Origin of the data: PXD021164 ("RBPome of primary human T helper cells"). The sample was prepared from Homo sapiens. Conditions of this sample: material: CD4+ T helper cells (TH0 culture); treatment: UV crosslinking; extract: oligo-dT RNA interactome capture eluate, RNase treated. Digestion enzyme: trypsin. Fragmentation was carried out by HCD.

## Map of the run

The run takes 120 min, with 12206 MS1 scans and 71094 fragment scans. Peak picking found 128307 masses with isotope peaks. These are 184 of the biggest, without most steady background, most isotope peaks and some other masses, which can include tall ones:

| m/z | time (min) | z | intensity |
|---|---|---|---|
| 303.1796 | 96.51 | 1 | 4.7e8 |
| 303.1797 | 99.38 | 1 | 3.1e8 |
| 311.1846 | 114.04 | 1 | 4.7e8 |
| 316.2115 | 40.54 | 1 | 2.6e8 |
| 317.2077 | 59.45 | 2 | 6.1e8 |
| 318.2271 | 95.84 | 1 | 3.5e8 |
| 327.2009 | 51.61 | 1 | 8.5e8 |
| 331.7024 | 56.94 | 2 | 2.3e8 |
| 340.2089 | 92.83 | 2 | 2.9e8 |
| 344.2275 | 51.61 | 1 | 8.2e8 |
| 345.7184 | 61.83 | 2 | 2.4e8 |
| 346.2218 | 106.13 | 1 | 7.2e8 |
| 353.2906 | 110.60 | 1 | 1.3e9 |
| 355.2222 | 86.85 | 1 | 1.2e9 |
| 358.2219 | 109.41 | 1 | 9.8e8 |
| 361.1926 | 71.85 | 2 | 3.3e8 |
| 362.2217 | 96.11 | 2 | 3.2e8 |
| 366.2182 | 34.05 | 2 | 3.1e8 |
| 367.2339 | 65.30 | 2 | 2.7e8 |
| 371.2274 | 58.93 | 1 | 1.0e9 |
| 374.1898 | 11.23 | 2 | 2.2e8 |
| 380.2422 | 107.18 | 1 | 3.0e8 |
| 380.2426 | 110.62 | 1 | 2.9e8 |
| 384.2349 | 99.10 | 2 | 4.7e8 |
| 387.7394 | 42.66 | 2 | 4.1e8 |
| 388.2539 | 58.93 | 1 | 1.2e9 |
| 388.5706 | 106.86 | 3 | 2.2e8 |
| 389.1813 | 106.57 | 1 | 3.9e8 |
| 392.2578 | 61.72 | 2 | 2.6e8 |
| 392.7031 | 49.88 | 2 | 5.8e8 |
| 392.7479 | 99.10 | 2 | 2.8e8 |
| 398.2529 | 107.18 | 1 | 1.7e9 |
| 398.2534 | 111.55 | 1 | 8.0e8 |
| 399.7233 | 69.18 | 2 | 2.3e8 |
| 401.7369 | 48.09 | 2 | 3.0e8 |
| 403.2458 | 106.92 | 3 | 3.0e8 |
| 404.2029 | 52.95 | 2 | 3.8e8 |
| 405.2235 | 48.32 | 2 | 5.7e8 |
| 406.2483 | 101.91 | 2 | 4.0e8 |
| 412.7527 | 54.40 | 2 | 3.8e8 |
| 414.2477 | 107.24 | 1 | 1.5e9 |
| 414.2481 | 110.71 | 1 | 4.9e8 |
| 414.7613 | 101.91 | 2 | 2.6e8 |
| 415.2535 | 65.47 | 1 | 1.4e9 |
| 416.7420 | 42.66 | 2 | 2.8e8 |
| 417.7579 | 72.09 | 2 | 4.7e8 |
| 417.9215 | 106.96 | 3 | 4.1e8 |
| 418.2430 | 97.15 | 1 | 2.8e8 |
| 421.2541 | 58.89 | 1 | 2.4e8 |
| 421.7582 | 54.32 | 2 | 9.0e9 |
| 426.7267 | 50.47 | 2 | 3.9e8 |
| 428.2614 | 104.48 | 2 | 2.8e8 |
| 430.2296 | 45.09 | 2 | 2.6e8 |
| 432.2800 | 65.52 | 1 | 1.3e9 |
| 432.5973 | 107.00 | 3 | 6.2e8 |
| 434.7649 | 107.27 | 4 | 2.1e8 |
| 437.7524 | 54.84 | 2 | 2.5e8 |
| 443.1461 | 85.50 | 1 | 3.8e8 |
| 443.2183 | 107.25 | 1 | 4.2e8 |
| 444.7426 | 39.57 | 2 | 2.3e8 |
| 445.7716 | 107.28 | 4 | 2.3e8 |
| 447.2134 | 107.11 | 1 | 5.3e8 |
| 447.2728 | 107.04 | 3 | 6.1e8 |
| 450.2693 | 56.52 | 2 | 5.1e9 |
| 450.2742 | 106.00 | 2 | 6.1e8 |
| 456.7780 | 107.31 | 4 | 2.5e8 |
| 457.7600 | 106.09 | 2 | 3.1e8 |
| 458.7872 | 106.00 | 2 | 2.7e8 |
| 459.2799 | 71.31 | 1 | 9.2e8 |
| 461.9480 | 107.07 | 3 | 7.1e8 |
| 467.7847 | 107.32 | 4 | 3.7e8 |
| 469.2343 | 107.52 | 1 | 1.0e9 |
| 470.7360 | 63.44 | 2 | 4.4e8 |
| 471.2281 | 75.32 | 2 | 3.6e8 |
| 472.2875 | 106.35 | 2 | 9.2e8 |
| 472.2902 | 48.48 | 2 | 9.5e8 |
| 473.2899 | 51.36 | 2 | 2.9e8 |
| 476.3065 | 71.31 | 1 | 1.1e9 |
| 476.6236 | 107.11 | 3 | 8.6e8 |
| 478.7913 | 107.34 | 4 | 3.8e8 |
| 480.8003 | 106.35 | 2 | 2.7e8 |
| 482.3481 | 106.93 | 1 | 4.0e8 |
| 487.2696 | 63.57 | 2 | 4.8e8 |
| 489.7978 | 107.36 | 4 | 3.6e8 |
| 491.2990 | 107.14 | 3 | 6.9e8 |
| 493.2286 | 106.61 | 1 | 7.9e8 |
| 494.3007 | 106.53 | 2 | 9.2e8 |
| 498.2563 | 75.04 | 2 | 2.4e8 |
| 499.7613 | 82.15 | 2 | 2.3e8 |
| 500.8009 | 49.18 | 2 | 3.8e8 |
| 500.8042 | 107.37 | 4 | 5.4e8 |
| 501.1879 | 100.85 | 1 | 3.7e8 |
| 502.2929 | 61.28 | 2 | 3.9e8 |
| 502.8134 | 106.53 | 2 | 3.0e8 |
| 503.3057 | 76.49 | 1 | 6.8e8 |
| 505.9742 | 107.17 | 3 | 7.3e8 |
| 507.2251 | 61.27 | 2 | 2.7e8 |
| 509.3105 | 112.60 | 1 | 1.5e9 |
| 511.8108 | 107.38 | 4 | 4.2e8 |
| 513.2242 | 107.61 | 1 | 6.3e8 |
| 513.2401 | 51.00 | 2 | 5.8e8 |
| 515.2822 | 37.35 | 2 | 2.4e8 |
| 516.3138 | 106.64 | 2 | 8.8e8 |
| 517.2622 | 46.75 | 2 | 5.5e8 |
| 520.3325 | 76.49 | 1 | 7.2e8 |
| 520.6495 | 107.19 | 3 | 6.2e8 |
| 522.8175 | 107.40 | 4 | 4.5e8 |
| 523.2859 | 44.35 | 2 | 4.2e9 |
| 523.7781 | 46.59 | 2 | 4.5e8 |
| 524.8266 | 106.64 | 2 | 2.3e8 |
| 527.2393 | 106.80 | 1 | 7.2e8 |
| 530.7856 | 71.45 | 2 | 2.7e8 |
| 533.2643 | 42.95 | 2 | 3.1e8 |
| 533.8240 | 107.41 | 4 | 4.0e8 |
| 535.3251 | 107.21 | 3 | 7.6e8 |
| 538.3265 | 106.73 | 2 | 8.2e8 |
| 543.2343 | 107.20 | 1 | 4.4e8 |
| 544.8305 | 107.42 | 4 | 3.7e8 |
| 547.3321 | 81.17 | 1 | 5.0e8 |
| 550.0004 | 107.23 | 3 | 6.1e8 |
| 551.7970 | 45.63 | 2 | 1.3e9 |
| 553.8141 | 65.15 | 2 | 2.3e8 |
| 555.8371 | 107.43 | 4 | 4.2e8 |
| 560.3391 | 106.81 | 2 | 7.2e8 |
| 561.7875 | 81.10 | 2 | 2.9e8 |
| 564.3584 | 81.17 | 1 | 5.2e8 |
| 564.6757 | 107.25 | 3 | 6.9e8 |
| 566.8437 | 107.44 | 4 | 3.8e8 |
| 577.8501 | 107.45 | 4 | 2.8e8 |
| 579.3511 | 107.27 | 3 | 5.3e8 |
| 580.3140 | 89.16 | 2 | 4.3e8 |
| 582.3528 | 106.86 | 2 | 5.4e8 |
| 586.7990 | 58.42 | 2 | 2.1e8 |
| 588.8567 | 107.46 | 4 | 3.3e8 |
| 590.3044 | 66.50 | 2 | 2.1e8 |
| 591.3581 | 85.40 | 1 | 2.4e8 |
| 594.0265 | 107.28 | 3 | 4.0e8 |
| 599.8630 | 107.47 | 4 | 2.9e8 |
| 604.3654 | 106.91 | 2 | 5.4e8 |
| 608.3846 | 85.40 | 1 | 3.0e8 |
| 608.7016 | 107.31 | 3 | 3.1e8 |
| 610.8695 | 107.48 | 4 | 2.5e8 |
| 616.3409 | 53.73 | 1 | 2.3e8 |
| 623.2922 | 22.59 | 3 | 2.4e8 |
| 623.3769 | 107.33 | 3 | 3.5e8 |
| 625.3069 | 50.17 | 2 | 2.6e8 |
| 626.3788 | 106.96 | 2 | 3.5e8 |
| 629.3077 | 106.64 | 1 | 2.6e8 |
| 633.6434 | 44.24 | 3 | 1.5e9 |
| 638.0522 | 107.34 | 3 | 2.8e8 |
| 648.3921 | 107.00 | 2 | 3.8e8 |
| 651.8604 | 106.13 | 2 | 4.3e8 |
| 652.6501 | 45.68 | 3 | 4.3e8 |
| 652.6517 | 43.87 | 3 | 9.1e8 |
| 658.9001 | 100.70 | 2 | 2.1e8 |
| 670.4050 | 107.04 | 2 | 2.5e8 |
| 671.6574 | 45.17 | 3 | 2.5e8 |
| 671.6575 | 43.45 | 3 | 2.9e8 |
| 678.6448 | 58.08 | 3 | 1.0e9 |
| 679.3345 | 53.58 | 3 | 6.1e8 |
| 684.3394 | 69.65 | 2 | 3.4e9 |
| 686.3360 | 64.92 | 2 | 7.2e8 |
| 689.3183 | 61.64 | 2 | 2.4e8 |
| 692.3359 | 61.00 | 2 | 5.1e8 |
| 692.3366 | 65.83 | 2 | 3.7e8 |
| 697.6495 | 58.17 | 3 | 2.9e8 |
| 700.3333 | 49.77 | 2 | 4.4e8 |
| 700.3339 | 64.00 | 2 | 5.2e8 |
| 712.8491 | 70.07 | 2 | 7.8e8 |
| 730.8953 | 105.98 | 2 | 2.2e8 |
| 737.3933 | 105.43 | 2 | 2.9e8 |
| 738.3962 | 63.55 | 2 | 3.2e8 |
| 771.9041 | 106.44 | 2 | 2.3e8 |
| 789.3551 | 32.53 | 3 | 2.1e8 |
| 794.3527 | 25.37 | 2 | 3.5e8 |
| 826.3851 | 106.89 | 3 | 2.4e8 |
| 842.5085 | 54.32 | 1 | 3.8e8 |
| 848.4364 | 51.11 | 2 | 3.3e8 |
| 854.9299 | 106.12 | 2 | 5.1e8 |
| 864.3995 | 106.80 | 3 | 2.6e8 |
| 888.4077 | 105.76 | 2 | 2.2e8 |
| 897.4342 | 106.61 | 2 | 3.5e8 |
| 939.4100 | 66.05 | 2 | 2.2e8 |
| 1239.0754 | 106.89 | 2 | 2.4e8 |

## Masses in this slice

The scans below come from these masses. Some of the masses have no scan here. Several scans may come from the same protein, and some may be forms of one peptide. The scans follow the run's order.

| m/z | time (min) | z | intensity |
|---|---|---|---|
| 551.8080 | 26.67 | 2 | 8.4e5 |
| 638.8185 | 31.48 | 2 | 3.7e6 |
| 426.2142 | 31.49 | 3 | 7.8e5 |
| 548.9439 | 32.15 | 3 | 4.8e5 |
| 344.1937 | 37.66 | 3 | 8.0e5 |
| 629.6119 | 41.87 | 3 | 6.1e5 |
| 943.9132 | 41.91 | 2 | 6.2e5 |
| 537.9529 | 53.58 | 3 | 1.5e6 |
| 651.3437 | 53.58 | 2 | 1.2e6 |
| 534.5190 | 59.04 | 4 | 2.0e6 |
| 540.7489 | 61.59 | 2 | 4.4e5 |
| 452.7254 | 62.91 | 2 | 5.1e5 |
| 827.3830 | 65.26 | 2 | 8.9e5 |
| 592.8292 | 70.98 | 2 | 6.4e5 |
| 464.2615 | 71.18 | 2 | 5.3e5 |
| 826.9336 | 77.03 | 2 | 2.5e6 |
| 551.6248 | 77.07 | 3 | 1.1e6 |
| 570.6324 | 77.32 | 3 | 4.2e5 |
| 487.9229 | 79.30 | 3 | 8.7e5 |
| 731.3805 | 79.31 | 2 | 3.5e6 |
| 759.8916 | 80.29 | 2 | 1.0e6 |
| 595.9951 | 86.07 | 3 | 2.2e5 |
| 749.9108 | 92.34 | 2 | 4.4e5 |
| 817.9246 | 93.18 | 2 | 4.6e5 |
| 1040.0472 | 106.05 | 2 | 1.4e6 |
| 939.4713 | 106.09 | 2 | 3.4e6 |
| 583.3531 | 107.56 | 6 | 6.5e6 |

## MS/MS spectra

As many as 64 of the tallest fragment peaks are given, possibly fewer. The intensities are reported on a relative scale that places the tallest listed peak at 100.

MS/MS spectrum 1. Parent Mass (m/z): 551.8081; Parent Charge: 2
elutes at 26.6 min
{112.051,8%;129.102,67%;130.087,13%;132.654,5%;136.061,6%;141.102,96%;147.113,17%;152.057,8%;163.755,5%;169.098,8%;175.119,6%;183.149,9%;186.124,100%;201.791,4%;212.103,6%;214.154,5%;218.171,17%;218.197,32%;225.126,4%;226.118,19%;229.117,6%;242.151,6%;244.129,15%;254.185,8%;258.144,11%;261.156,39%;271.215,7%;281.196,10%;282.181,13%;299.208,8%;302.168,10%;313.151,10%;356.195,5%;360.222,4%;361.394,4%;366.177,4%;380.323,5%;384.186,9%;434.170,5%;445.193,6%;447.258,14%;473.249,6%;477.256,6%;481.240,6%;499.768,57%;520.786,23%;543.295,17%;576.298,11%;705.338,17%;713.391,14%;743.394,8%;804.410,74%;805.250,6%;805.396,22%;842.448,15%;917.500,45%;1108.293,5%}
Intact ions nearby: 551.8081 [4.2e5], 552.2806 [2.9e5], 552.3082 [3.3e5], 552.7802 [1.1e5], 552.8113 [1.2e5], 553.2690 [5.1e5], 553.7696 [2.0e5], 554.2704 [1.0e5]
Assignment: [Carbamidomethyl]-KLVEESVNK (85%); alternatively K[Carbamidomethyl]LVEESVNK (5%)
From: R3H domain-containing protein 2 (R3HDM2, Q9Y2K5)
Marked peaks under the best match: 129.102 [y1-H2O] | 130.087 [y1-NH3] | 147.113 [y1] | 186.124 [b1] | 229.117 [int(VE)] | 244.129 [y2-NH3] | 261.156 [y2] | 271.215 [a2] | 281.196 [b2-H2O] | 282.181 [b2-NH3] | 299.208 [b2] | 360.222 [y3] | 445.193 [int(VEES)] | 447.258 [y4] | 543.295 [precursor-NH3++] | 576.298 [y5] | 705.338 [y6] | 743.394 [b6] | 804.410 [y7] | 917.500 [y8]

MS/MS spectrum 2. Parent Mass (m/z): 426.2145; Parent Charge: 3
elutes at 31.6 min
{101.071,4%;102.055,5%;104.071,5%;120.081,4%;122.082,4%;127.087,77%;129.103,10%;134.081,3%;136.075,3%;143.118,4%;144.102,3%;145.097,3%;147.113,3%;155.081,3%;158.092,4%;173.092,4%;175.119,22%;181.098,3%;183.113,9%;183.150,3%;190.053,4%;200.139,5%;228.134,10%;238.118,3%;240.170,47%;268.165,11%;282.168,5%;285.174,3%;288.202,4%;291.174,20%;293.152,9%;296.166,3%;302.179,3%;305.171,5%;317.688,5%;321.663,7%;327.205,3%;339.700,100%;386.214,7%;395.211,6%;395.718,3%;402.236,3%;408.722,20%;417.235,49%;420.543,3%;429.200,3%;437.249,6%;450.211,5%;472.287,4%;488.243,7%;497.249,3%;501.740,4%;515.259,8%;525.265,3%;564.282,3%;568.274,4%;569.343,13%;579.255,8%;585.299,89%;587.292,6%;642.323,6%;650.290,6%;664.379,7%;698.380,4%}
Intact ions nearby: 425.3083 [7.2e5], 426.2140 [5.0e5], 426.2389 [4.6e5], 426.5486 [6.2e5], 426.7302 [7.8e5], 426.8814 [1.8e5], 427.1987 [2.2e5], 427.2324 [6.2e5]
Assignment: QVVQATAEQM[Oxidation]R (90%)
From: Ubiquitin-associated protein 2 (UBAP2, Q5T6F2)
Marked peaks: 101.071 [a1] | 102.055 [Imm-E] | 158.092 [y1-NH3] | 175.119 [y1] | 200.139 [a2] | 228.134 [b2] | 327.205 [b3] | 386.214 [y3-CH4SO] | 420.543 [precursor-NH3+++] | 437.249 [b4-H2O] | 450.211 [y3] | 515.259 [y4-CH4SO] | 525.265 [y9++] | 579.255 [y4] | 650.290 [y5] | 698.380 [b7]

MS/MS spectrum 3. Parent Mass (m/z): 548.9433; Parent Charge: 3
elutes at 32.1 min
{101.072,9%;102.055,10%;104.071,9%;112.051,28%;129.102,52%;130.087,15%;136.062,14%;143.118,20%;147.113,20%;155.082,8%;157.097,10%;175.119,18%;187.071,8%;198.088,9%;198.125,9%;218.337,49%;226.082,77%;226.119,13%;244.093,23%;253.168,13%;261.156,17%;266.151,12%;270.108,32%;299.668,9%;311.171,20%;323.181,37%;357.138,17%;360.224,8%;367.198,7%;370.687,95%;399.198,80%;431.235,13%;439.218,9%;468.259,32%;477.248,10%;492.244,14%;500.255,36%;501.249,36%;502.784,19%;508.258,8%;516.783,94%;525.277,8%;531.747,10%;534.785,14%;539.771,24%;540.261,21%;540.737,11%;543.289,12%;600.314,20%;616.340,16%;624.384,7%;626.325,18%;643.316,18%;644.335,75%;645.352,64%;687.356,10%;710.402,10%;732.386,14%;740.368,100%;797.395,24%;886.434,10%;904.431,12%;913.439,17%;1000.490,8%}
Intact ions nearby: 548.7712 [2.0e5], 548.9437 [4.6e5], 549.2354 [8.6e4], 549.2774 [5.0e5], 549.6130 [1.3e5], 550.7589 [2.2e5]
Assignment: LRE[Carbamidomethyl]STPGDSPSTVNK (55%); alternatively [Carbamidomethyl]-LRESTPGDSPSTVNK (15%)
From: Ubiquitin-associated protein 2 (UBAP2, Q5T6F2), if the peptide is right
Marked peaks under the best match: 129.102 [y1-H2O] | 130.087 [y1-NH3] | 147.113 [y1] | 253.168 [b2-NH3] | 261.156 [y2] | 270.108 [int(PGD)] | 323.181 [y6++] | 357.138 [int(PGDS)] | 360.224 [y3] | 492.244 [y10-H2O++] | 501.249 [y10++] | 525.277 [b4-H2O] | 540.261 [b10-H2O++] | 543.289 [b4] | 616.340 [a5] | 626.325 [b5-H2O] | 644.335 [b5] | 645.352 [y6] | 732.386 [y7] | 886.434 [y9-H2O] | 904.431 [y9] | 913.439 [b8]

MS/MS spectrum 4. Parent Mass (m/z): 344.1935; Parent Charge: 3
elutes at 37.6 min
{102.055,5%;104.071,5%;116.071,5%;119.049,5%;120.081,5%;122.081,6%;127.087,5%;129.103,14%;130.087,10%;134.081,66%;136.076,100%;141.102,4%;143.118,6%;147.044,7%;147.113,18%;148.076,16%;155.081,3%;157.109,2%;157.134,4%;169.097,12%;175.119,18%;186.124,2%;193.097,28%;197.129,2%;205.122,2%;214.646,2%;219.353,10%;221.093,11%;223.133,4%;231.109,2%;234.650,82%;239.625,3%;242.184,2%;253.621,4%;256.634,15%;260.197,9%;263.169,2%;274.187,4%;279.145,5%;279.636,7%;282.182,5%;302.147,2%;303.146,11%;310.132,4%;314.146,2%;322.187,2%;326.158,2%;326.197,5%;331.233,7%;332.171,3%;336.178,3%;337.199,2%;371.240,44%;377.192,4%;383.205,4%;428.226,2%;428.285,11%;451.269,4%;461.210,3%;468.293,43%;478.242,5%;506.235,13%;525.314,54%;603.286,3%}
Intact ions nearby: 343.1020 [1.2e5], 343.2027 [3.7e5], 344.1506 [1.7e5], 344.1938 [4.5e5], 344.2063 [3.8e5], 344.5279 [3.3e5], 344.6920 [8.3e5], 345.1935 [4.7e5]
Assignment: YRE[Carbamidomethyl]PPALK (40%); alternatively [Carbamidomethyl]-YREPPALK (40%)
From: La-related protein 4B (LARP4B, Q92615), if the peptide is right
Marked peaks under the best match: 129.103 [y1-H2O] | 130.087 [y1-NH3] | 136.076 [Imm-Y] | 147.113 [y1] | 214.646 [y4++] | 242.184 [y2-H2O] | 253.621 [b3++] | 260.197 [y2] | 282.182 [int(PAL)] | 302.147 [b4++] | 303.146 [b2-NH3] | 331.233 [y3] | 428.285 [y4] | 478.242 [a3] | 506.235 [b3] | 603.286 [b4]

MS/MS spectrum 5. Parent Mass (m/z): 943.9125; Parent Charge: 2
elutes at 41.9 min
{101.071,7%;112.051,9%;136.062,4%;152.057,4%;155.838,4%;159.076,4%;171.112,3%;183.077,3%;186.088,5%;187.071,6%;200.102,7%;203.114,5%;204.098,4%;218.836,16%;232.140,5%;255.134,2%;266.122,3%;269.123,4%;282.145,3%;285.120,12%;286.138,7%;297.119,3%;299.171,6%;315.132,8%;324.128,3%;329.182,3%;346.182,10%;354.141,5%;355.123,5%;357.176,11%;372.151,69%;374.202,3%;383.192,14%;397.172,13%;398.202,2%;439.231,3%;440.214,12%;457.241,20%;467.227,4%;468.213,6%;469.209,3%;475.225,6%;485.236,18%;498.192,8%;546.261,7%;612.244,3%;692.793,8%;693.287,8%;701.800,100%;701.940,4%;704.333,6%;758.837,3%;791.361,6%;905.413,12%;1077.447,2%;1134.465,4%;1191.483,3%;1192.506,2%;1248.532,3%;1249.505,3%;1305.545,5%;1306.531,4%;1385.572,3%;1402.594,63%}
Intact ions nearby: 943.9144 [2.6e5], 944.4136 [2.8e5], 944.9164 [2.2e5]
Assignment: DAQGLPGGGGGDNSGTAENGR (99%)
From: R3H domain-containing protein 2 (R3HDM2, Q9Y2K5)
Marked peaks: 101.071 [Imm-Q] | 159.076 [a2] | 171.112 [int(GL)] | 186.088 [int(QG)] | 187.071 [b2] | 200.102 [int(AQ)] | 232.140 [y2] | 269.123 [int(PGGG)] | 297.119 [b3-H2O] | 299.171 [int(QGL)] | 315.132 [b3] | 346.182 [y3] | 354.141 [b4-H2O] | 355.123 [b4-NH3] | 372.151 [b4] | 457.241 [a5] | 467.227 [b5-H2O] | 468.213 [b5-NH3] | 475.225 [y4] | 485.236 [b5] | 546.261 [y5] | 692.793 [y16-H2O++] | 693.287 [y16-NH3++] | 701.800 [y16++] | 704.333 [y7] | 791.361 [y8] | 905.413 [y9] | 1077.447 [y11] | 1134.465 [y12] | 1191.483 [y13] | 1248.532 [y14] | 1305.545 [y15] | 1385.572 [y16-NH3] | 1402.594 [y16]

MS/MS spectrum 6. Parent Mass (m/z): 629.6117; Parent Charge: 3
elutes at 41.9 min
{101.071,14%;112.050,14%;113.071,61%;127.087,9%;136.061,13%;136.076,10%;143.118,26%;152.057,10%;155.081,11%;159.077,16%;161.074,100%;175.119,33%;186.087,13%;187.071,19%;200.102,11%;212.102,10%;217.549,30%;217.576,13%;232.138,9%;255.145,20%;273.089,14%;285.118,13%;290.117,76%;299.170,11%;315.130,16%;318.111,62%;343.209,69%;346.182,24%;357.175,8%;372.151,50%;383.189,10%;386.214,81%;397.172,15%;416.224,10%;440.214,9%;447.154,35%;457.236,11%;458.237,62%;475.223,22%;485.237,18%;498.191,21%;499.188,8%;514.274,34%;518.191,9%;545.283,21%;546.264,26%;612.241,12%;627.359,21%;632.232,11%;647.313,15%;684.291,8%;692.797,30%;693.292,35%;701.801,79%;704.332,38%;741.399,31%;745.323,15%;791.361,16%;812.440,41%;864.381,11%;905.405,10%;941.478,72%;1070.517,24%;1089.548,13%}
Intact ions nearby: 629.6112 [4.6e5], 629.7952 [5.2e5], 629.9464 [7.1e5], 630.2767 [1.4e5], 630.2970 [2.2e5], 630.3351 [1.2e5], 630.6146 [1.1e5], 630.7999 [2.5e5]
Same neutral mass as scan 5, in a different charge state and at about the same time. The peaks in common include that scan's y2, y3, y4, y5, y7, y8, y9 and y16++.
Assignment: DAQGLPGGGGGDNSGTAENGR (99%)
From: R3H domain-containing protein 2 (R3HDM2, Q9Y2K5)
Marked peaks: 101.071 [Imm-Q] | 159.077 [a2] | 175.119 [y1] | 187.071 [b2] | 212.102 [int(PGG)] | 232.138 [y2] | 299.170 [int(QGL)] | 315.130 [b3] | 346.182 [y3] | 372.151 [b4] | 475.223 [y4] | 485.237 [b5] | 546.264 [y5] | 647.313 [y6] | 692.797 [y16-H2O++] | 693.292 [y16-NH3++] | 701.801 [y16++] | 704.332 [y7] | 791.361 [y8] | 905.405 [y9]

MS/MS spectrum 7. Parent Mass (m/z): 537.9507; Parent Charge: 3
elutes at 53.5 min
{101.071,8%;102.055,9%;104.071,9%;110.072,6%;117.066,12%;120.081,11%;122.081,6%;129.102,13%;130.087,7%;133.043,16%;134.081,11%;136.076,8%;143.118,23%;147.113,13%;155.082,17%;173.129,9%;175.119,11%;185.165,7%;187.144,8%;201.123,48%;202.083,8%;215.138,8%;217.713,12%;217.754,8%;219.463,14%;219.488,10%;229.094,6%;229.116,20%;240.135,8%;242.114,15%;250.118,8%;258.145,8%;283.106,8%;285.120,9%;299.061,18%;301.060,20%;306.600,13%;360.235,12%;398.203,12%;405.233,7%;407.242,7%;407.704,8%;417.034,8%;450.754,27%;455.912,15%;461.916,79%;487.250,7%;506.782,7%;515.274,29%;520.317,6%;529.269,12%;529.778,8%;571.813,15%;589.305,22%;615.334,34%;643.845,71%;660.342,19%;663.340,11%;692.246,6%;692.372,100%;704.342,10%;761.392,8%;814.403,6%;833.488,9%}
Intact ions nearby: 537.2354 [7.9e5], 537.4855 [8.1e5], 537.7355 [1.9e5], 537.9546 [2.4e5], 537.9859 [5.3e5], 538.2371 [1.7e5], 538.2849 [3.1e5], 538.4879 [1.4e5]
Assignment: VEPGSLESSPGLGR[Methyl]GR (80%)
From: La-related protein 4B (LARP4B, Q92615), if the peptide is right
Marked peaks: 102.055 [Imm-E] | 175.119 [y1] | 201.123 [a2] | 229.116 [b2] | 240.135 [int(GSL-H2O)] | 242.114 [int(PGS)] | 258.145 [int(GSL)] | 407.242 [y8++] | 450.754 [y9++] | 461.916 [y14+++] | 515.274 [y10++] | 571.813 [y11++] | 615.334 [y12++] | 643.845 [y13++] | 692.372 [y14++]

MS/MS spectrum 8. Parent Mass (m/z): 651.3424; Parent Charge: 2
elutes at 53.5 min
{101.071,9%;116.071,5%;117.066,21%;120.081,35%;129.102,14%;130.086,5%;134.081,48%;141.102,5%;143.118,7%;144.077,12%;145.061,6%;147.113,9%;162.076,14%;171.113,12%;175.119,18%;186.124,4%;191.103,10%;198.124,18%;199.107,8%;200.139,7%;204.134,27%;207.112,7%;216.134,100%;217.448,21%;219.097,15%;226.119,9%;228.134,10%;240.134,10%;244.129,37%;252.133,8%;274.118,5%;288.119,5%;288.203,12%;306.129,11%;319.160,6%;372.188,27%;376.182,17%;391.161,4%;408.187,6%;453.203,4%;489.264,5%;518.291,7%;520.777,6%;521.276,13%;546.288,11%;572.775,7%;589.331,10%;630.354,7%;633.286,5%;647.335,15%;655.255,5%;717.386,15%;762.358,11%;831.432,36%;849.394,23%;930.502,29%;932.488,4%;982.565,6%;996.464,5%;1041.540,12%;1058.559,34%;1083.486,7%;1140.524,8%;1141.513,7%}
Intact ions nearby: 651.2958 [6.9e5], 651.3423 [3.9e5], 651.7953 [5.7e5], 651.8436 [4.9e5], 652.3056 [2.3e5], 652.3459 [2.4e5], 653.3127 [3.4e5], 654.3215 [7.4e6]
Assignment: [Carbamidomethyl]-SVQVNGAATELR (80%)
From: La-related protein 4B (LARP4B, Q92615), if the peptide is right
Marked peaks: 101.071 [Imm-Q] | 117.066 [a1] | 145.061 [b1] | 175.119 [y1] | 200.139 [int(VQ-CO)] | 216.134 [a2] | 226.119 [b2-H2O] | 228.134 [int(VQ)] | 244.129 [b2] | 288.203 [y2] | 372.188 [b3] | 518.291 [y4] | 520.777 [y10-H2O++] | 521.276 [y10-NH3++] | 589.331 [y5] | 717.386 [y7] | 831.432 [y8] | 930.502 [y9] | 996.464 [b10-H2O] | 1041.540 [y10-NH3] | 1058.559 [y10]

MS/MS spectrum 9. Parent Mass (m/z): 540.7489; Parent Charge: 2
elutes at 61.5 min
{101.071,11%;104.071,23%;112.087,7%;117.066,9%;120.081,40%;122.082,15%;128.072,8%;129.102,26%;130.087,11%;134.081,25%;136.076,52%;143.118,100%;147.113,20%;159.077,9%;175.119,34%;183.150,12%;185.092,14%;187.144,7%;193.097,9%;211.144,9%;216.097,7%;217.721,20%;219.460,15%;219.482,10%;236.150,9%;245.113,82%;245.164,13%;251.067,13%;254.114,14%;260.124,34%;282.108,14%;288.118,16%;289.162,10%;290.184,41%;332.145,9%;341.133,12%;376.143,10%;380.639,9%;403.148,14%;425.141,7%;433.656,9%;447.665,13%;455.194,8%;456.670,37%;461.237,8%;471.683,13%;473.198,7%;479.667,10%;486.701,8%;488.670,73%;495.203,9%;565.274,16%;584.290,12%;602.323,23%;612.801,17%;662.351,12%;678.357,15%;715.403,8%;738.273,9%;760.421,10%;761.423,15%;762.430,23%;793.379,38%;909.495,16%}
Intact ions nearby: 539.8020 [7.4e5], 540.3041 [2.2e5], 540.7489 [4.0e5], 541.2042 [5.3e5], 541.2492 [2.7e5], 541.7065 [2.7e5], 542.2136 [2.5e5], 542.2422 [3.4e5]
Assignment: [Carbamidomethyl]-TEDLFENR (55%); alternatively TE[Carbamidomethyl]DLFENR (30%)
From: La-related protein 4B (LARP4B, Q92615)
Marked peaks under the best match: 112.087 [Imm-R-NH3] | 120.081 [Imm-F] | 159.077 [b1] | 175.119 [y1] | 260.124 [a2] | 288.118 [b2] | 289.162 [y2] | 403.148 [b3] | 565.274 [y4] | 678.357 [y5] | 793.379 [y6]

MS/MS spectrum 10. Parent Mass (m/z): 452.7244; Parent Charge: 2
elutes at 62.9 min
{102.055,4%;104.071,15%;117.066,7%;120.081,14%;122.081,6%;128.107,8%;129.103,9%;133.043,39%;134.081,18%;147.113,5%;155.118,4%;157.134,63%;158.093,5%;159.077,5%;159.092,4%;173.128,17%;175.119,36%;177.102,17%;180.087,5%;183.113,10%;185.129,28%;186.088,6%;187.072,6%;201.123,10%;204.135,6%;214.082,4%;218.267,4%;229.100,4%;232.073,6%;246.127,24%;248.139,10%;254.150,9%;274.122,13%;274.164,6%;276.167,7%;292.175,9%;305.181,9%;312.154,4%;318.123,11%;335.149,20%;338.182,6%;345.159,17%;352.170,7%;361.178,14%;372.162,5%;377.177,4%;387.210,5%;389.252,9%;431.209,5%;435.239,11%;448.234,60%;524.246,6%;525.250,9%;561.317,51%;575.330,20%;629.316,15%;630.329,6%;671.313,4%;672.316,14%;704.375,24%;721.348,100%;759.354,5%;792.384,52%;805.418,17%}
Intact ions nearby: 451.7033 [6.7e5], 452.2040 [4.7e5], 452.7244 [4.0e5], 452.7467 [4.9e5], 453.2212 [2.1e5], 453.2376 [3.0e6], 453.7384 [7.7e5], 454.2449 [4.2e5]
Assignment: [Gln->pyro-Glu]-QLM[Oxidation]EVTGK (90%)
From: Ubiquitin-associated protein 2 (UBAP2, Q5T6F2)
Marked peaks: 102.055 [Imm-E] | 129.103 [y1-H2O] | 147.113 [y1] | 204.135 [y2] | 305.181 [y3] | 372.162 [b3]

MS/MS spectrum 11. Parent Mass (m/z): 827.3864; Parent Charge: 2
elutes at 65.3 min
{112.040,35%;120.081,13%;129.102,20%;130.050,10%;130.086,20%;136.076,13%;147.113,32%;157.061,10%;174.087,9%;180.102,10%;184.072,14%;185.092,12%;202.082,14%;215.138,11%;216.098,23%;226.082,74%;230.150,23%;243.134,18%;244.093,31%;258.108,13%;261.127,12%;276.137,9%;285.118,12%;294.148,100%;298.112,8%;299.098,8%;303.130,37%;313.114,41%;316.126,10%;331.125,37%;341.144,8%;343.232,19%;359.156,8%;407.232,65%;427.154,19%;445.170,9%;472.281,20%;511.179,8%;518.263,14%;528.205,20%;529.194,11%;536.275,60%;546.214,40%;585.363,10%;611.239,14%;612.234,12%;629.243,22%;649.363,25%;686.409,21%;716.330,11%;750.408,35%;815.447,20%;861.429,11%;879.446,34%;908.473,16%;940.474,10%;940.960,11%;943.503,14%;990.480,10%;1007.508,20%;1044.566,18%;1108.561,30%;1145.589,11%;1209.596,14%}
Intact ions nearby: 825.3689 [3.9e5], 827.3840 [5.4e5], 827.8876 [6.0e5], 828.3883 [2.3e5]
Assignment: [Acetyl]-SNSNTTQETLEIM[Oxidation]K (99%)
From: R3H domain-containing protein 2 (R3HDM2, Q9Y2K5)
Marked peaks: 129.102 [y1-H2O] | 130.050 [b1] | 130.086 [y1-NH3] | 147.113 [y1] | 174.087 [int(NS-CO)] | 184.072 [int(NS-H2O)] | 202.082 [int(NS)] | 215.138 [int(TL)] | 216.098 [a2] | 226.082 [b2-H2O] | 230.150 [y2-CH4SO] | 243.134 [int(LE)] | 244.093 [b2] | 258.108 [int(QE)] | 261.127 [int(IM[Oxidation])] | 276.137 [y2-H2O] | 294.148 [y2] | 298.112 [int(NSN-H2O)] | 303.130 [a3] | 313.114 [b3-H2O] | 316.126 [int(NSN)] | 331.125 [b3] | 341.144 [int(TQE-H2O)] | 343.232 [y3-CH4SO] | 359.156 [int(TQE)] | 407.232 [y3] | 427.154 [b4-H2O] | 445.170 [b4] | 518.263 [y4-H2O] | 528.205 [b5-H2O] | 529.194 [b5-NH3] | 536.275 [y4] | 546.214 [b5] | 585.363 [y5-CH4SO] | 649.363 [y5] | 686.409 [y6-CH4SO] | 750.408 [y6] | 815.447 [y7-CH4SO] | 879.446 [y7] | 990.480 [y8-NH3] | 1007.508 [y8] | 1108.561 [y9] | 1209.596 [y10]

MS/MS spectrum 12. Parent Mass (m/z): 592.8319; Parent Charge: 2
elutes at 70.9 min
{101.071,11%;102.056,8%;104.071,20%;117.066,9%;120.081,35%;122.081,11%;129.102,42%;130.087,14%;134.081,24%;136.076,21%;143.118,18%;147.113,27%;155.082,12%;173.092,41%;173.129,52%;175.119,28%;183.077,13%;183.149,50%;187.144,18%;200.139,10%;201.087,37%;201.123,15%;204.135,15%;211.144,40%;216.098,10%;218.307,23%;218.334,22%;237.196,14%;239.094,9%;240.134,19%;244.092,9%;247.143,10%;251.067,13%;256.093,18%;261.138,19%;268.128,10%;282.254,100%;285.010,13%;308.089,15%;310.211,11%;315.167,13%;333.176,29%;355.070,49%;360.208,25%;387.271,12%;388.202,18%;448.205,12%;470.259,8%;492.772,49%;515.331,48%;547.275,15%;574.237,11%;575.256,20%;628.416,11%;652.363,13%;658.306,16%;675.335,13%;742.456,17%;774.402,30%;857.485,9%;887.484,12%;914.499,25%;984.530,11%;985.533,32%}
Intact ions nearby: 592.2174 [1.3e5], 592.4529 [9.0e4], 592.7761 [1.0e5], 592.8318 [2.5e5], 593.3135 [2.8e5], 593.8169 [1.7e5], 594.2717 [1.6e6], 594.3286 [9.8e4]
Assignment: SLPLVQVDE[Carbamidomethyl]K (75%)
From: La-related protein 4B (LARP4B, Q92615), if the peptide is right
Marked peaks: 101.071 [Imm-Q] | 129.102 [y1-H2O] | 130.087 [y1-NH3] | 147.113 [y1] | 173.129 [a2] | 201.123 [b2] | 310.211 [int(PLV)] | 315.167 [y2-H2O] | 333.176 [y2] | 448.205 [y3] | 492.772 [y8++] | 547.275 [y4] | 652.363 [int(PLVQVD)] | 658.306 [y5-NH3] | 675.335 [y5] | 774.402 [y6] | 887.484 [y7] | 984.530 [y8]

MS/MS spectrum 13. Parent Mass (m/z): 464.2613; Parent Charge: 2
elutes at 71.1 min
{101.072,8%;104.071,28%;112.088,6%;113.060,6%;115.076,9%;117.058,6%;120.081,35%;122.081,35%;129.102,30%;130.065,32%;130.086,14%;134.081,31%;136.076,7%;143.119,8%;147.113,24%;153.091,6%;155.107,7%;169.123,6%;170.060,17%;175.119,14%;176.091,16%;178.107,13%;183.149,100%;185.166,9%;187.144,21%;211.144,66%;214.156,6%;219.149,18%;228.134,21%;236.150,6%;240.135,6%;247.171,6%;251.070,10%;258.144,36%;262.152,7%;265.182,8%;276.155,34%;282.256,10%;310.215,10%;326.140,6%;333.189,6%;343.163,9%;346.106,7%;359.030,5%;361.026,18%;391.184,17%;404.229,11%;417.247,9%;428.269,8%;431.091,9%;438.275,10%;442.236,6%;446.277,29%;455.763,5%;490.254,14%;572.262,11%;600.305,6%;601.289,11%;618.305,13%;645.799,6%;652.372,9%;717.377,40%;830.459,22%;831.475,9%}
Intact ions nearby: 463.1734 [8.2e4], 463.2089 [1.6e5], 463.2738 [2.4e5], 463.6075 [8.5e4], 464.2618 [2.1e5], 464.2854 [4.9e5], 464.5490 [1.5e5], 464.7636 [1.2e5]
Assignment: PLVQVDEK (99%)
From: La-related protein 4B (LARP4B, Q92615)
Marked peaks: 101.072 [Imm-Q] | 129.102 [y1-H2O] | 130.086 [y1-NH3] | 147.113 [y1] | 183.149 [a2] | 211.144 [b2] | 228.134 [int(VQ)] | 258.144 [y2-H2O] | 276.155 [y2] | 310.215 [b3] | 343.163 [int(QVD)] | 391.184 [y3] | 438.275 [b4] | 490.254 [y4] | 600.305 [y5-H2O] | 601.289 [y5-NH3] | 618.305 [y5] | 652.372 [b6] | 717.377 [y6] | 830.459 [y7]

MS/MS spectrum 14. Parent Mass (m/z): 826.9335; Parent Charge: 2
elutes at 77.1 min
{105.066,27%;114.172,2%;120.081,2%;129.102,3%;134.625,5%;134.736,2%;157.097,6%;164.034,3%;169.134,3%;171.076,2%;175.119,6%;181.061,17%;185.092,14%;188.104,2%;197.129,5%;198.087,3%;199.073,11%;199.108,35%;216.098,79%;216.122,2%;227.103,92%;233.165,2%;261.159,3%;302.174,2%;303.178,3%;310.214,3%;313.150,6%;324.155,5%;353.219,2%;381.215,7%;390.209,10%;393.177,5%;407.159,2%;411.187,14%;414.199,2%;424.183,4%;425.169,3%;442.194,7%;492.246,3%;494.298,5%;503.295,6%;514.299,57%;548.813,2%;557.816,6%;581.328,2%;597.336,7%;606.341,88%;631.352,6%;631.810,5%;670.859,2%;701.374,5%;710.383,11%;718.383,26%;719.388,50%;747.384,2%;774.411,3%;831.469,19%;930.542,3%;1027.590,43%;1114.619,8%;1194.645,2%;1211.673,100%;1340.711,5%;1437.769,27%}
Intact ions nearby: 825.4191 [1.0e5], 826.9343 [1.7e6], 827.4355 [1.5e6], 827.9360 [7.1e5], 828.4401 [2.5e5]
Assignment: SQPEPSPVLSQLSQR (99%)
From: Ubiquitin-associated protein 2 (UBAP2, Q5T6F2)
Marked peaks: 157.097 [int(PS-CO)] | 169.134 [int(PV-CO)] | 175.119 [y1] | 185.092 [int(PS)] | 188.104 [a2] | 197.129 [int(PV)] | 198.087 [b2-H2O] | 199.073 [b2-NH3] | 199.108 [int(PE-CO)] | 216.098 [b2] | 227.103 [int(PE)] | 303.178 [y2] | 310.214 [int(PVL)] | 313.150 [b3] | 324.155 [int(PEP)] | 381.215 [int(PSPV)] | 390.209 [y3] | 411.187 [int(PEPS)] | 414.199 [a4] | 424.183 [b4-H2O] | 425.169 [b4-NH3] | 442.194 [b4] | 494.298 [int(PSPVL)] | 503.295 [y4] | 514.299 [y9++] | 548.813 [y10-H2O++] | 557.816 [y10++] | 581.328 [int(PSPVLS)] | 597.336 [y11-H2O++] | 606.341 [y11++] | 631.352 [y5] | 670.859 [y12++] | 710.383 [y13-H2O++] | 718.383 [y6] | 719.388 [y13++] | 774.411 [y14-H2O++] | 831.469 [y7] | 930.542 [y8] | 1027.590 [y9] | 1114.619 [y10] | 1194.645 [y11-NH3] | 1211.673 [y11] | 1340.711 [y12] | 1437.769 [y13]

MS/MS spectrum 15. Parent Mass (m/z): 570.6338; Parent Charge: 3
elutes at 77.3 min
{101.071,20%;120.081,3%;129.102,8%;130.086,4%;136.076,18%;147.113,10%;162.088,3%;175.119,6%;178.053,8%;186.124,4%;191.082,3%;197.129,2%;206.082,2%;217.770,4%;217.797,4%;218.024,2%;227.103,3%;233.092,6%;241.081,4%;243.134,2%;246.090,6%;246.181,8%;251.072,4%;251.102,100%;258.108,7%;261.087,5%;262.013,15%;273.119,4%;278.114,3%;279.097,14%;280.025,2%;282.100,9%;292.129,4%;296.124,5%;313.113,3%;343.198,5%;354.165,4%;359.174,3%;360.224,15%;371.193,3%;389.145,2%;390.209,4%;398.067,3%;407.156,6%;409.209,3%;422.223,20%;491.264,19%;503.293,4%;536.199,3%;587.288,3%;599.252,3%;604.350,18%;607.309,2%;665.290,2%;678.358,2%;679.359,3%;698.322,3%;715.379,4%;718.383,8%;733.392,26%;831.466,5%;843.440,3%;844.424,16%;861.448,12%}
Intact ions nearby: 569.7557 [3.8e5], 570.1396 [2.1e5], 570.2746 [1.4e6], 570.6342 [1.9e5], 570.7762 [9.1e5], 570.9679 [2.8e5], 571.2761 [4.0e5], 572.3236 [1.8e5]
Assignment: [Carbamidomethyl]-SQPEPSPVLSQLSQR (40%)
From: Ubiquitin-associated protein 2 (UBAP2, Q5T6F2), if the peptide is right
Marked peaks: 101.071 [Imm-Q] | 175.119 [y1] | 273.119 [b2] | 390.209 [y3] | 503.293 [y4] | 665.290 [b6-H2O] | 718.383 [y6] | 831.466 [y7]

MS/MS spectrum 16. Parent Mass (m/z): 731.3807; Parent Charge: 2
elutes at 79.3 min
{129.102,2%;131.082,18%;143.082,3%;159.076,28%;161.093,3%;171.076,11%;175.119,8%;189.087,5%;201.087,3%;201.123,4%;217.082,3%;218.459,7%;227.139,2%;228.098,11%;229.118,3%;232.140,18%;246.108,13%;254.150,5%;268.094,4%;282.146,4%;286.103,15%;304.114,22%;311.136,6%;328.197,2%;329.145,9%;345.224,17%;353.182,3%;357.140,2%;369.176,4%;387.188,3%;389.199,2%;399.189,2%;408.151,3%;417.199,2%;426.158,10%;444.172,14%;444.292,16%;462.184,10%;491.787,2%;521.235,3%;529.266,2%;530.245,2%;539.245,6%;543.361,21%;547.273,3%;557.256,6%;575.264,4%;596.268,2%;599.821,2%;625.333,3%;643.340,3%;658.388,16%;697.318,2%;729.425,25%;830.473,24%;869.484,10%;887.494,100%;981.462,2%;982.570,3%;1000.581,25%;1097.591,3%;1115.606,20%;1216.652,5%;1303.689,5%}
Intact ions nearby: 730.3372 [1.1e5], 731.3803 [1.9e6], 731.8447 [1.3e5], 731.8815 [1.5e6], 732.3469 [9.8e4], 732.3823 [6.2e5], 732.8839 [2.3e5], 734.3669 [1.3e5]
Assignment: SASTDLGTADVVLGR (99%)
From: R3H domain-containing protein 2 (R3HDM2, Q9Y2K5)
Marked peaks: 131.082 [a2] | 159.076 [b2] | 161.093 [int(ST-CO)] | 171.076 [int(ST-H2O)] | 175.119 [y1] | 189.087 [int(ST)] | 201.123 [int(DL-CO)] | 217.082 [int(TD)] | 228.098 [b3-H2O] | 229.118 [int(DL)] | 232.140 [y2] | 246.108 [b3] | 286.103 [int(STD-H2O)] | 304.114 [int(STD)] | 328.197 [y3-NH3] | 329.145 [b4-H2O] | 345.224 [y3] | 387.188 [int(TDLG)] | 417.199 [int(STDL)] | 444.172 [b5-H2O] | 444.292 [y4] | 462.184 [b5] | 491.787 [y10-H2O++] | 543.361 [y5] | 547.273 [a6] | 557.256 [b6-H2O] | 575.264 [b6] | 599.821 [y12-H2O++] | 643.340 [y13-H2O++] | 658.388 [y6] | 729.425 [y7] | 830.473 [y8] | 869.484 [y9-H2O] | 887.494 [y9] | 982.570 [y10-H2O] | 1000.581 [y10] | 1097.591 [y11-H2O] | 1115.606 [y11] | 1216.652 [y12] | 1303.689 [y13]

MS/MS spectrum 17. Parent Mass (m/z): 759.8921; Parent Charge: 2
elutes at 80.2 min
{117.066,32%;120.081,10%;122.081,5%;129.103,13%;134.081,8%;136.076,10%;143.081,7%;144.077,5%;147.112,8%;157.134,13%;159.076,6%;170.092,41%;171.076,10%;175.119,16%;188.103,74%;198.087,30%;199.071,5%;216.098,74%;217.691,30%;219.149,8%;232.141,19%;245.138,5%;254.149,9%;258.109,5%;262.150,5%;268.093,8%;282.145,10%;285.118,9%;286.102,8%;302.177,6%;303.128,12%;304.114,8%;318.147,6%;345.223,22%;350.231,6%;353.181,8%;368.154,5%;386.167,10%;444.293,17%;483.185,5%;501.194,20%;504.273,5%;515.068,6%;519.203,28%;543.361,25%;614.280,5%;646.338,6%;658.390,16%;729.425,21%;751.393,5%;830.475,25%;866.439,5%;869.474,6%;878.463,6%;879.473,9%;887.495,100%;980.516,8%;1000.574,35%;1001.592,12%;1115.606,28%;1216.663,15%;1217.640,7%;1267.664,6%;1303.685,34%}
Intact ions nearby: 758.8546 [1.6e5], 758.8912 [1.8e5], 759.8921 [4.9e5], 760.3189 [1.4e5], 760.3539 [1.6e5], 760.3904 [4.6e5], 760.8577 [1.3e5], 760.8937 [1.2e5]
Against scan 16, this peptide measures about 57.02 Da heavier. The peaks in common include that scan's y6, y7, y8, y9, y10, y11, y12 and y13. Shifted by that mass: scan 16's b2 to 216.098, b3 to 303.128, b5 to 519.203.
Assignment: [Carbamidomethyl]-SASTDLGTADVVLGR (70%)
From: R3H domain-containing protein 2 (R3HDM2, Q9Y2K5), if the peptide is right
Marked peaks: 117.066 [a1] | 159.076 [int(AS)] | 175.119 [y1] | 188.103 [a2] | 198.087 [b2-H2O] | 216.098 [b2] | 232.141 [y2] | 285.118 [b3-H2O] | 286.102 [int(STD-H2O)] | 303.128 [b3] | 304.114 [int(STD)] | 345.223 [y3] | 386.167 [b4-H2O] | 444.293 [y4] | 501.194 [b5-H2O] | 519.203 [b5] | 543.361 [y5] | 614.280 [b6-H2O] | 658.390 [y6] | 729.425 [y7] | 830.475 [y8] | 887.495 [y9] | 1000.574 [y10] | 1115.606 [y11] | 1216.663 [y12] | 1303.685 [y13]

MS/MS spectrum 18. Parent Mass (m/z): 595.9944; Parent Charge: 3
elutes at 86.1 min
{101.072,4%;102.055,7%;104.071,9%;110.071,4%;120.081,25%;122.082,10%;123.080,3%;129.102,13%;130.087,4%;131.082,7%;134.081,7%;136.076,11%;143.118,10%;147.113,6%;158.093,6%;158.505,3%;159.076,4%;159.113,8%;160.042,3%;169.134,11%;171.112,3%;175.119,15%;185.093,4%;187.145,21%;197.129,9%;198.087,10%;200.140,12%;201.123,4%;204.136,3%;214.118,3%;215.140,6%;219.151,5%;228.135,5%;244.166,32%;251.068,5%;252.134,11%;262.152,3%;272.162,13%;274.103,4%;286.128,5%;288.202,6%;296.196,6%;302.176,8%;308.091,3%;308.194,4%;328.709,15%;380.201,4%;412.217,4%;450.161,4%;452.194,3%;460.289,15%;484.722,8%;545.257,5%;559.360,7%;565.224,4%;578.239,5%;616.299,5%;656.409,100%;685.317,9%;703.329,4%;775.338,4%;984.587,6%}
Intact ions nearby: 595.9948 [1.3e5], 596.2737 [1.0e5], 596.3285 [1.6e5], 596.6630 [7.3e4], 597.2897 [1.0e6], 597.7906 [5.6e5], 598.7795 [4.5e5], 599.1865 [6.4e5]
Assignment: [Carbamidomethyl]-TLSADASVNTLPVVVSR (55%); alternatively TLSAD[Carbamidomethyl]ASVNTLPVVVSR (20%)
From: La-related protein 4B (LARP4B, Q92615), if the peptide is right
Marked peaks under the best match: 131.082 [a1] | 158.093 [y1-NH3] | 159.076 [b1] | 169.134 [int(PV-CO)] | 175.119 [y1] | 187.145 [int(TL-CO)] | 197.129 [int(PV)] | 201.123 [int(LS)] | 214.118 [int(VN)] | 215.140 [int(TL)] | 244.166 [a2] | 262.152 [y2] | 272.162 [b2] | 274.103 [int(SAD)] | 296.196 [int(PVV)] | 328.709 [y6++] | 412.217 [b4-H2O] | 460.289 [y4] | 545.257 [b5] | 559.360 [y5] | 616.299 [b6] | 656.409 [y6] | 685.317 [b7-H2O] | 703.329 [b7] | 984.587 [y9]

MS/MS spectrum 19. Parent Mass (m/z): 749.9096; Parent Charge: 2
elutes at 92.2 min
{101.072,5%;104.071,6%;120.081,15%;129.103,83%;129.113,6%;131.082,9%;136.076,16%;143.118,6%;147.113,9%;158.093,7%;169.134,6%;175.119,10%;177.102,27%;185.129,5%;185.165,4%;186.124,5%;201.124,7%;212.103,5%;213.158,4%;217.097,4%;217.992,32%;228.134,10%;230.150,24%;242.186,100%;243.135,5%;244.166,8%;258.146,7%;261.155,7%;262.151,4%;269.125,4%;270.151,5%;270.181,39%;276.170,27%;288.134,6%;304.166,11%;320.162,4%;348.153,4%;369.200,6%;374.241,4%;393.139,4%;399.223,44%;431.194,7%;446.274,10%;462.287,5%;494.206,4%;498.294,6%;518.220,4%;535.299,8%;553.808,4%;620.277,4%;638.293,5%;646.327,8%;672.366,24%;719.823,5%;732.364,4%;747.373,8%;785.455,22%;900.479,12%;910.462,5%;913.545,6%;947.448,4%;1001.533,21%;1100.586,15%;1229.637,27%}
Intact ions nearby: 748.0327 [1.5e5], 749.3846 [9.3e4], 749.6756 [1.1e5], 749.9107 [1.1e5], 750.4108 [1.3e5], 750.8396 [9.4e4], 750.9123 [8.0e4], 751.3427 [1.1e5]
Assignment: [Carbamidomethyl]-VLEVTDLPEGITR (65%)
From: R3H domain-containing protein 2 (R3HDM2, Q9Y2K5), if the peptide is right
Marked peaks: 129.103 [a1] | 129.113 [Imm-R] | 158.093 [y1-NH3] | 175.119 [y1] | 201.124 [int(VT)] | 242.186 [a2] | 243.135 [int(LE)] | 270.181 [b2] | 276.170 [y2] | 399.223 [b3] | 446.274 [y4] | 498.294 [b4] | 672.366 [y6] | 785.455 [y7] | 900.479 [y8] | 1001.533 [y9] | 1100.586 [y10] | 1229.637 [y11]

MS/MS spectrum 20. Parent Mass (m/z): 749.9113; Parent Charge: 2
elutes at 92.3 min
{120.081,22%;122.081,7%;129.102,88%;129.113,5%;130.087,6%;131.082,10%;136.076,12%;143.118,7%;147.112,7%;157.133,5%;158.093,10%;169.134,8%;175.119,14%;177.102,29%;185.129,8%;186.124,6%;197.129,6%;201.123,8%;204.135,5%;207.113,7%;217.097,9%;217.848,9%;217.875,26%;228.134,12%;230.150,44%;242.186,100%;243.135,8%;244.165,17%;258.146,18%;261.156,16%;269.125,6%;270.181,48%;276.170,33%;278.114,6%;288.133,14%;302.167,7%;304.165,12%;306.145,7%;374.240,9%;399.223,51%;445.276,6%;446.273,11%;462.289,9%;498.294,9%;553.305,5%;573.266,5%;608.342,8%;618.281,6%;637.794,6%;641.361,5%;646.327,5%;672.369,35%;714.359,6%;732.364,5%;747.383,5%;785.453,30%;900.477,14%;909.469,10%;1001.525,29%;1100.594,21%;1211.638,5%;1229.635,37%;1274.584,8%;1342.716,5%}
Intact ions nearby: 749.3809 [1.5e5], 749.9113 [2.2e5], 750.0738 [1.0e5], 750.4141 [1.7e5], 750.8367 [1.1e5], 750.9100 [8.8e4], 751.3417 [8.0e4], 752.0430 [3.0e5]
Assignment: [Carbamidomethyl]-VLEVTDLPEGITR (80%)
From: R3H domain-containing protein 2 (R3HDM2, Q9Y2K5), if the peptide is right
Marked peaks: 129.102 [a1] | 129.113 [Imm-R] | 158.093 [y1-NH3] | 175.119 [y1] | 201.123 [int(VT)] | 242.186 [a2] | 243.135 [int(LE)] | 270.181 [b2] | 276.170 [y2] | 399.223 [b3] | 446.273 [y4] | 498.294 [b4] | 672.369 [y6] | 714.359 [b6] | 785.453 [y7] | 900.477 [y8] | 1001.525 [y9] | 1100.594 [y10] | 1211.638 [y11-H2O] | 1229.635 [y11] | 1342.716 [y12]

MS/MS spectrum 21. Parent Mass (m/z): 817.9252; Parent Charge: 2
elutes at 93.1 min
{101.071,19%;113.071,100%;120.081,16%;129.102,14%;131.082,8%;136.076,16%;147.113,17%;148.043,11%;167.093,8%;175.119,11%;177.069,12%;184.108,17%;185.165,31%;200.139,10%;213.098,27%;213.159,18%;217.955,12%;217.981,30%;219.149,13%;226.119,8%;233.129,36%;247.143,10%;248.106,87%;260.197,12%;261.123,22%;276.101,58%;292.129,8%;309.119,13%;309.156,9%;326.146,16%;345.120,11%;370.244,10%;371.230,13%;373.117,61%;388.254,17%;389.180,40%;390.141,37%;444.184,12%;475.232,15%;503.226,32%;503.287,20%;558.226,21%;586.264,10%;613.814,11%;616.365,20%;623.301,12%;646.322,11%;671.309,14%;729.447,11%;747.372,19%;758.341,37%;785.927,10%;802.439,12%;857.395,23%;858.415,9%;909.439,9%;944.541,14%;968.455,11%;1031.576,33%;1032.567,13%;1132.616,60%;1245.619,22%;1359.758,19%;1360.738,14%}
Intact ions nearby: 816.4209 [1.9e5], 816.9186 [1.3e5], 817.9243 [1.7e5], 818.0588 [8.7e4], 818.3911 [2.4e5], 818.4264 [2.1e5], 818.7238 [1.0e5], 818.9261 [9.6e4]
Assignment: [Carbamidomethyl]-M[Oxidation]ANITSSQILDQLK (60%)
From: Ubiquitin-associated protein 2 (UBAP2, Q5T6F2), if the peptide is right
Marked peaks: 101.071 [Imm-Q] | 129.102 [y1-H2O] | 147.113 [y1] | 177.069 [a1] | 248.106 [a2] | 260.197 [y2] | 276.101 [b2] | 326.146 [b3-CH4SO] | 370.244 [y3-H2O] | 371.230 [y3-NH3] | 373.117 [b3-NH3] | 388.254 [y3] | 390.141 [b3] | 475.232 [a4] | 503.226 [b4] | 503.287 [y4] | 586.264 [b5-H2O] | 616.365 [y5] | 729.447 [y6] | 785.927 [precursor-CH4SO++] | 944.541 [y8] | 1031.576 [y9] | 1132.616 [y10] | 1359.758 [y12]

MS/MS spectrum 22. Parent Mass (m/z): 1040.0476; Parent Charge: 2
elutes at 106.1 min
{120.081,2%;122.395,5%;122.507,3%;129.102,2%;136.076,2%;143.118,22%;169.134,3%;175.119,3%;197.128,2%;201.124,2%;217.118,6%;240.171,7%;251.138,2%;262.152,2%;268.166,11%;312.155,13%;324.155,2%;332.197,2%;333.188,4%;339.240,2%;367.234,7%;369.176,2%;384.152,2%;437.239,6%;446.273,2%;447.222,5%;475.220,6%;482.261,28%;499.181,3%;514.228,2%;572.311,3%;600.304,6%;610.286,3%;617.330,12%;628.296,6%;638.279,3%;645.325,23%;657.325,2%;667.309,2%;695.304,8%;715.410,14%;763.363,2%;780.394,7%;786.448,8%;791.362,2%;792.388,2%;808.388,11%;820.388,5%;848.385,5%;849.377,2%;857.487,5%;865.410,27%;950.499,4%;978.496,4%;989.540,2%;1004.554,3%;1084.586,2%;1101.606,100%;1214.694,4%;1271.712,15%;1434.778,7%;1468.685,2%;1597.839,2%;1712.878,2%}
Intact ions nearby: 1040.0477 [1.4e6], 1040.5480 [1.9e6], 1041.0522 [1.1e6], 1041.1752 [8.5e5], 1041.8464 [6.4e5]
Assignment: [Carbamidomethyl]-LPVDYYGIPFAAPTALASR (70%)
From: Ubiquitin-associated protein 2 (UBAP2, Q5T6F2), if the peptide is right
Marked peaks: 120.081 [Imm-F] | 136.076 [Imm-Y] | 143.118 [a1] | 169.134 [int(PV-CO)] | 175.119 [y1] | 197.128 [int(PV)] | 240.171 [a2] | 262.152 [y2] | 268.166 [b2] | 312.155 [int(PVD)] | 333.188 [y3] | 339.240 [a3] | 367.234 [b3] | 446.273 [y4] | 475.220 [int(PVDY)] | 482.261 [b4] | 499.181 [int(DYYG)] | 617.330 [a5] | 638.279 [int(PVDYY)] | 645.325 [b5] | 695.304 [int(PVDYYG)] | 715.410 [y7] | 780.394 [a6] | 786.448 [y8] | 808.388 [b6] | 857.487 [y9] | 865.410 [b7] | 950.499 [a8] | 978.496 [b8] | 1004.554 [y10] | 1084.586 [y11-NH3] | 1101.606 [y11] | 1214.694 [y12] | 1271.712 [y13] | 1434.778 [y14] | 1597.839 [y15] | 1712.878 [y16]

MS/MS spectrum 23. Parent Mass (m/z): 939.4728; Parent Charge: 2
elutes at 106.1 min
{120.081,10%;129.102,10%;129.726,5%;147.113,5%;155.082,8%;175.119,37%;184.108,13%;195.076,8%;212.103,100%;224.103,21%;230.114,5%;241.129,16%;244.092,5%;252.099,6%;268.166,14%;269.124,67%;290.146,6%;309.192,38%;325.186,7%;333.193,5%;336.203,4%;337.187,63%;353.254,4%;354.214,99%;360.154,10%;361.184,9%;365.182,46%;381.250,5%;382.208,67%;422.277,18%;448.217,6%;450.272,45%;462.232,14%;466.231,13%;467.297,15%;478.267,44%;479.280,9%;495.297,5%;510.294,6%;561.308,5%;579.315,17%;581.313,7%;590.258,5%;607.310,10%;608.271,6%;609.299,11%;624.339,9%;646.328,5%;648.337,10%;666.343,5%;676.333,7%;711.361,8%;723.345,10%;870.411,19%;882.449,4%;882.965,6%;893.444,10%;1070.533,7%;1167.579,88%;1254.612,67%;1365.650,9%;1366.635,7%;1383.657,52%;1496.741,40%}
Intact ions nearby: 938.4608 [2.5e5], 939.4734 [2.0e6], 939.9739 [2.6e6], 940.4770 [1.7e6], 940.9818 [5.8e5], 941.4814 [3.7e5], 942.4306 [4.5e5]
Assignment: [Carbamidomethyl]-GPGLLESPSIFNFTADR (70%)
From: La-related protein 4B (LARP4B, Q92615), if the peptide is right
Marked peaks: 120.081 [Imm-F] | 155.082 [int(PG)] | 175.119 [y1] | 184.108 [a2] | 212.103 [b2] | 241.129 [a3] | 268.166 [int(PGL)] | 269.124 [b3] | 290.146 [y2] | 354.214 [a4] | 361.184 [y3] | 381.250 [int(PGLL)] | 382.208 [b4] | 462.232 [y4] | 467.297 [a5] | 495.297 [b5] | 510.294 [int(PGLLE)] | 609.299 [y5] | 624.339 [b6] | 711.361 [b7] | 723.345 [y6] | 870.411 [y7] | 882.449 [y16++] | 1070.533 [y9] | 1167.579 [y10] | 1254.612 [y11] | 1365.650 [y12-H2O] | 1366.635 [y12-NH3] | 1383.657 [y12] | 1496.741 [y13]

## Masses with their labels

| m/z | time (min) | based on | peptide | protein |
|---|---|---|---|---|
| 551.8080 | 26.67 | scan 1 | [Carbamidomethyl]-KLVEESVNK (site uncertain) | R3HDM2 |
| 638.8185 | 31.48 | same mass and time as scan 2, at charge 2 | QVVQATAEQM[Oxidation]R | UBAP2 |
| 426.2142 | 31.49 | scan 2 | QVVQATAEQM[Oxidation]R | UBAP2 |
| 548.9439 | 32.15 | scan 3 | LRE[Carbamidomethyl]STPGDSPSTVNK (uncertain) | UBAP2, if the peptide is right |
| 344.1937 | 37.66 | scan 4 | YRE[Carbamidomethyl]PPALK (only a guess) | LARP4B, if the peptide is right |
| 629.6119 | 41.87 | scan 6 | DAQGLPGGGGGDNSGTAENGR | R3HDM2 |
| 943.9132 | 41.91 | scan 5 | DAQGLPGGGGGDNSGTAENGR | R3HDM2 |
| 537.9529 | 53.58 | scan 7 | VEPGSLESSPGLGR[Methyl]GR (uncertain) | LARP4B, if the peptide is right |
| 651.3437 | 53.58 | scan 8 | [Carbamidomethyl]-SVQVNGAATELR (uncertain) | LARP4B, if the peptide is right |
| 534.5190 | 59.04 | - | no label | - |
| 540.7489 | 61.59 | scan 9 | [Carbamidomethyl]-TEDLFENR (site uncertain) | LARP4B |
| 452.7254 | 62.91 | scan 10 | [Gln->pyro-Glu]-QLM[Oxidation]EVTGK | UBAP2 |
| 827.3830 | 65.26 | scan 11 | [Acetyl]-SNSNTTQETLEIM[Oxidation]K | R3HDM2 |
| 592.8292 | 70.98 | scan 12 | SLPLVQVDE[Carbamidomethyl]K (uncertain) | LARP4B, if the peptide is right |
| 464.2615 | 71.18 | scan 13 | PLVQVDEK | LARP4B |
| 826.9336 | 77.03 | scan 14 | SQPEPSPVLSQLSQR | UBAP2 |
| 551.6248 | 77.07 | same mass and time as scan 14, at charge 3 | SQPEPSPVLSQLSQR | UBAP2 |
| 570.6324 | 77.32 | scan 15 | [Carbamidomethyl]-SQPEPSPVLSQLSQR (only a guess) | UBAP2, if the peptide is right |
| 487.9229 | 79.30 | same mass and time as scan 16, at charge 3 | SASTDLGTADVVLGR | R3HDM2 |
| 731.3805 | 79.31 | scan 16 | SASTDLGTADVVLGR | R3HDM2 |
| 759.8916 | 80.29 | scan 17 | [Carbamidomethyl]-SASTDLGTADVVLGR (uncertain) | R3HDM2, if the peptide is right |
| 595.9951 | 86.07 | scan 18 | [Carbamidomethyl]-TLSADASVNTLPVVVSR (uncertain) | LARP4B, if the peptide is right |
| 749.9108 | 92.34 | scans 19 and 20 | [Carbamidomethyl]-VLEVTDLPEGITR (uncertain) | R3HDM2, if the peptide is right |
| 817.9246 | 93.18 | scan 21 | [Carbamidomethyl]-M[Oxidation]ANITSSQILDQLK (uncertain) | UBAP2, if the peptide is right |
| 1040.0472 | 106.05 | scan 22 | [Carbamidomethyl]-LPVDYYGIPFAAPTALASR (uncertain) | UBAP2, if the peptide is right |
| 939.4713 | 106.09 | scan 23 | [Carbamidomethyl]-GPGLLESPSIFNFTADR (uncertain) | LARP4B, if the peptide is right |
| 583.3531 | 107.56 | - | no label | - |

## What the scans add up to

- Scans 1, 5, 6, 11 and 16: 4 peptides of R3H domain-containing protein 2 (R3HDM2, Q9Y2K5). These scans cover residues 2-15, 20-28, 853-867 and 902-922 of its 976 residues. Scans 17, 19 and 20 may belong here too.
- Scans 2, 10 and 14: 3 peptides of Ubiquitin-associated protein 2 (UBAP2, Q5T6F2). These scans cover residues 30-40, 59-66 and 427-441 of its 1119 residues. Scans 3, 15, 21 and 22 may belong here too.
- Scans 9 and 13: 2 peptides of La-related protein 4B (LARP4B, Q92615). These scans cover residues 218-225 and 546-553 of its 738 residues. Scans 4, 7, 8, 12, 18 and 23 may belong here too.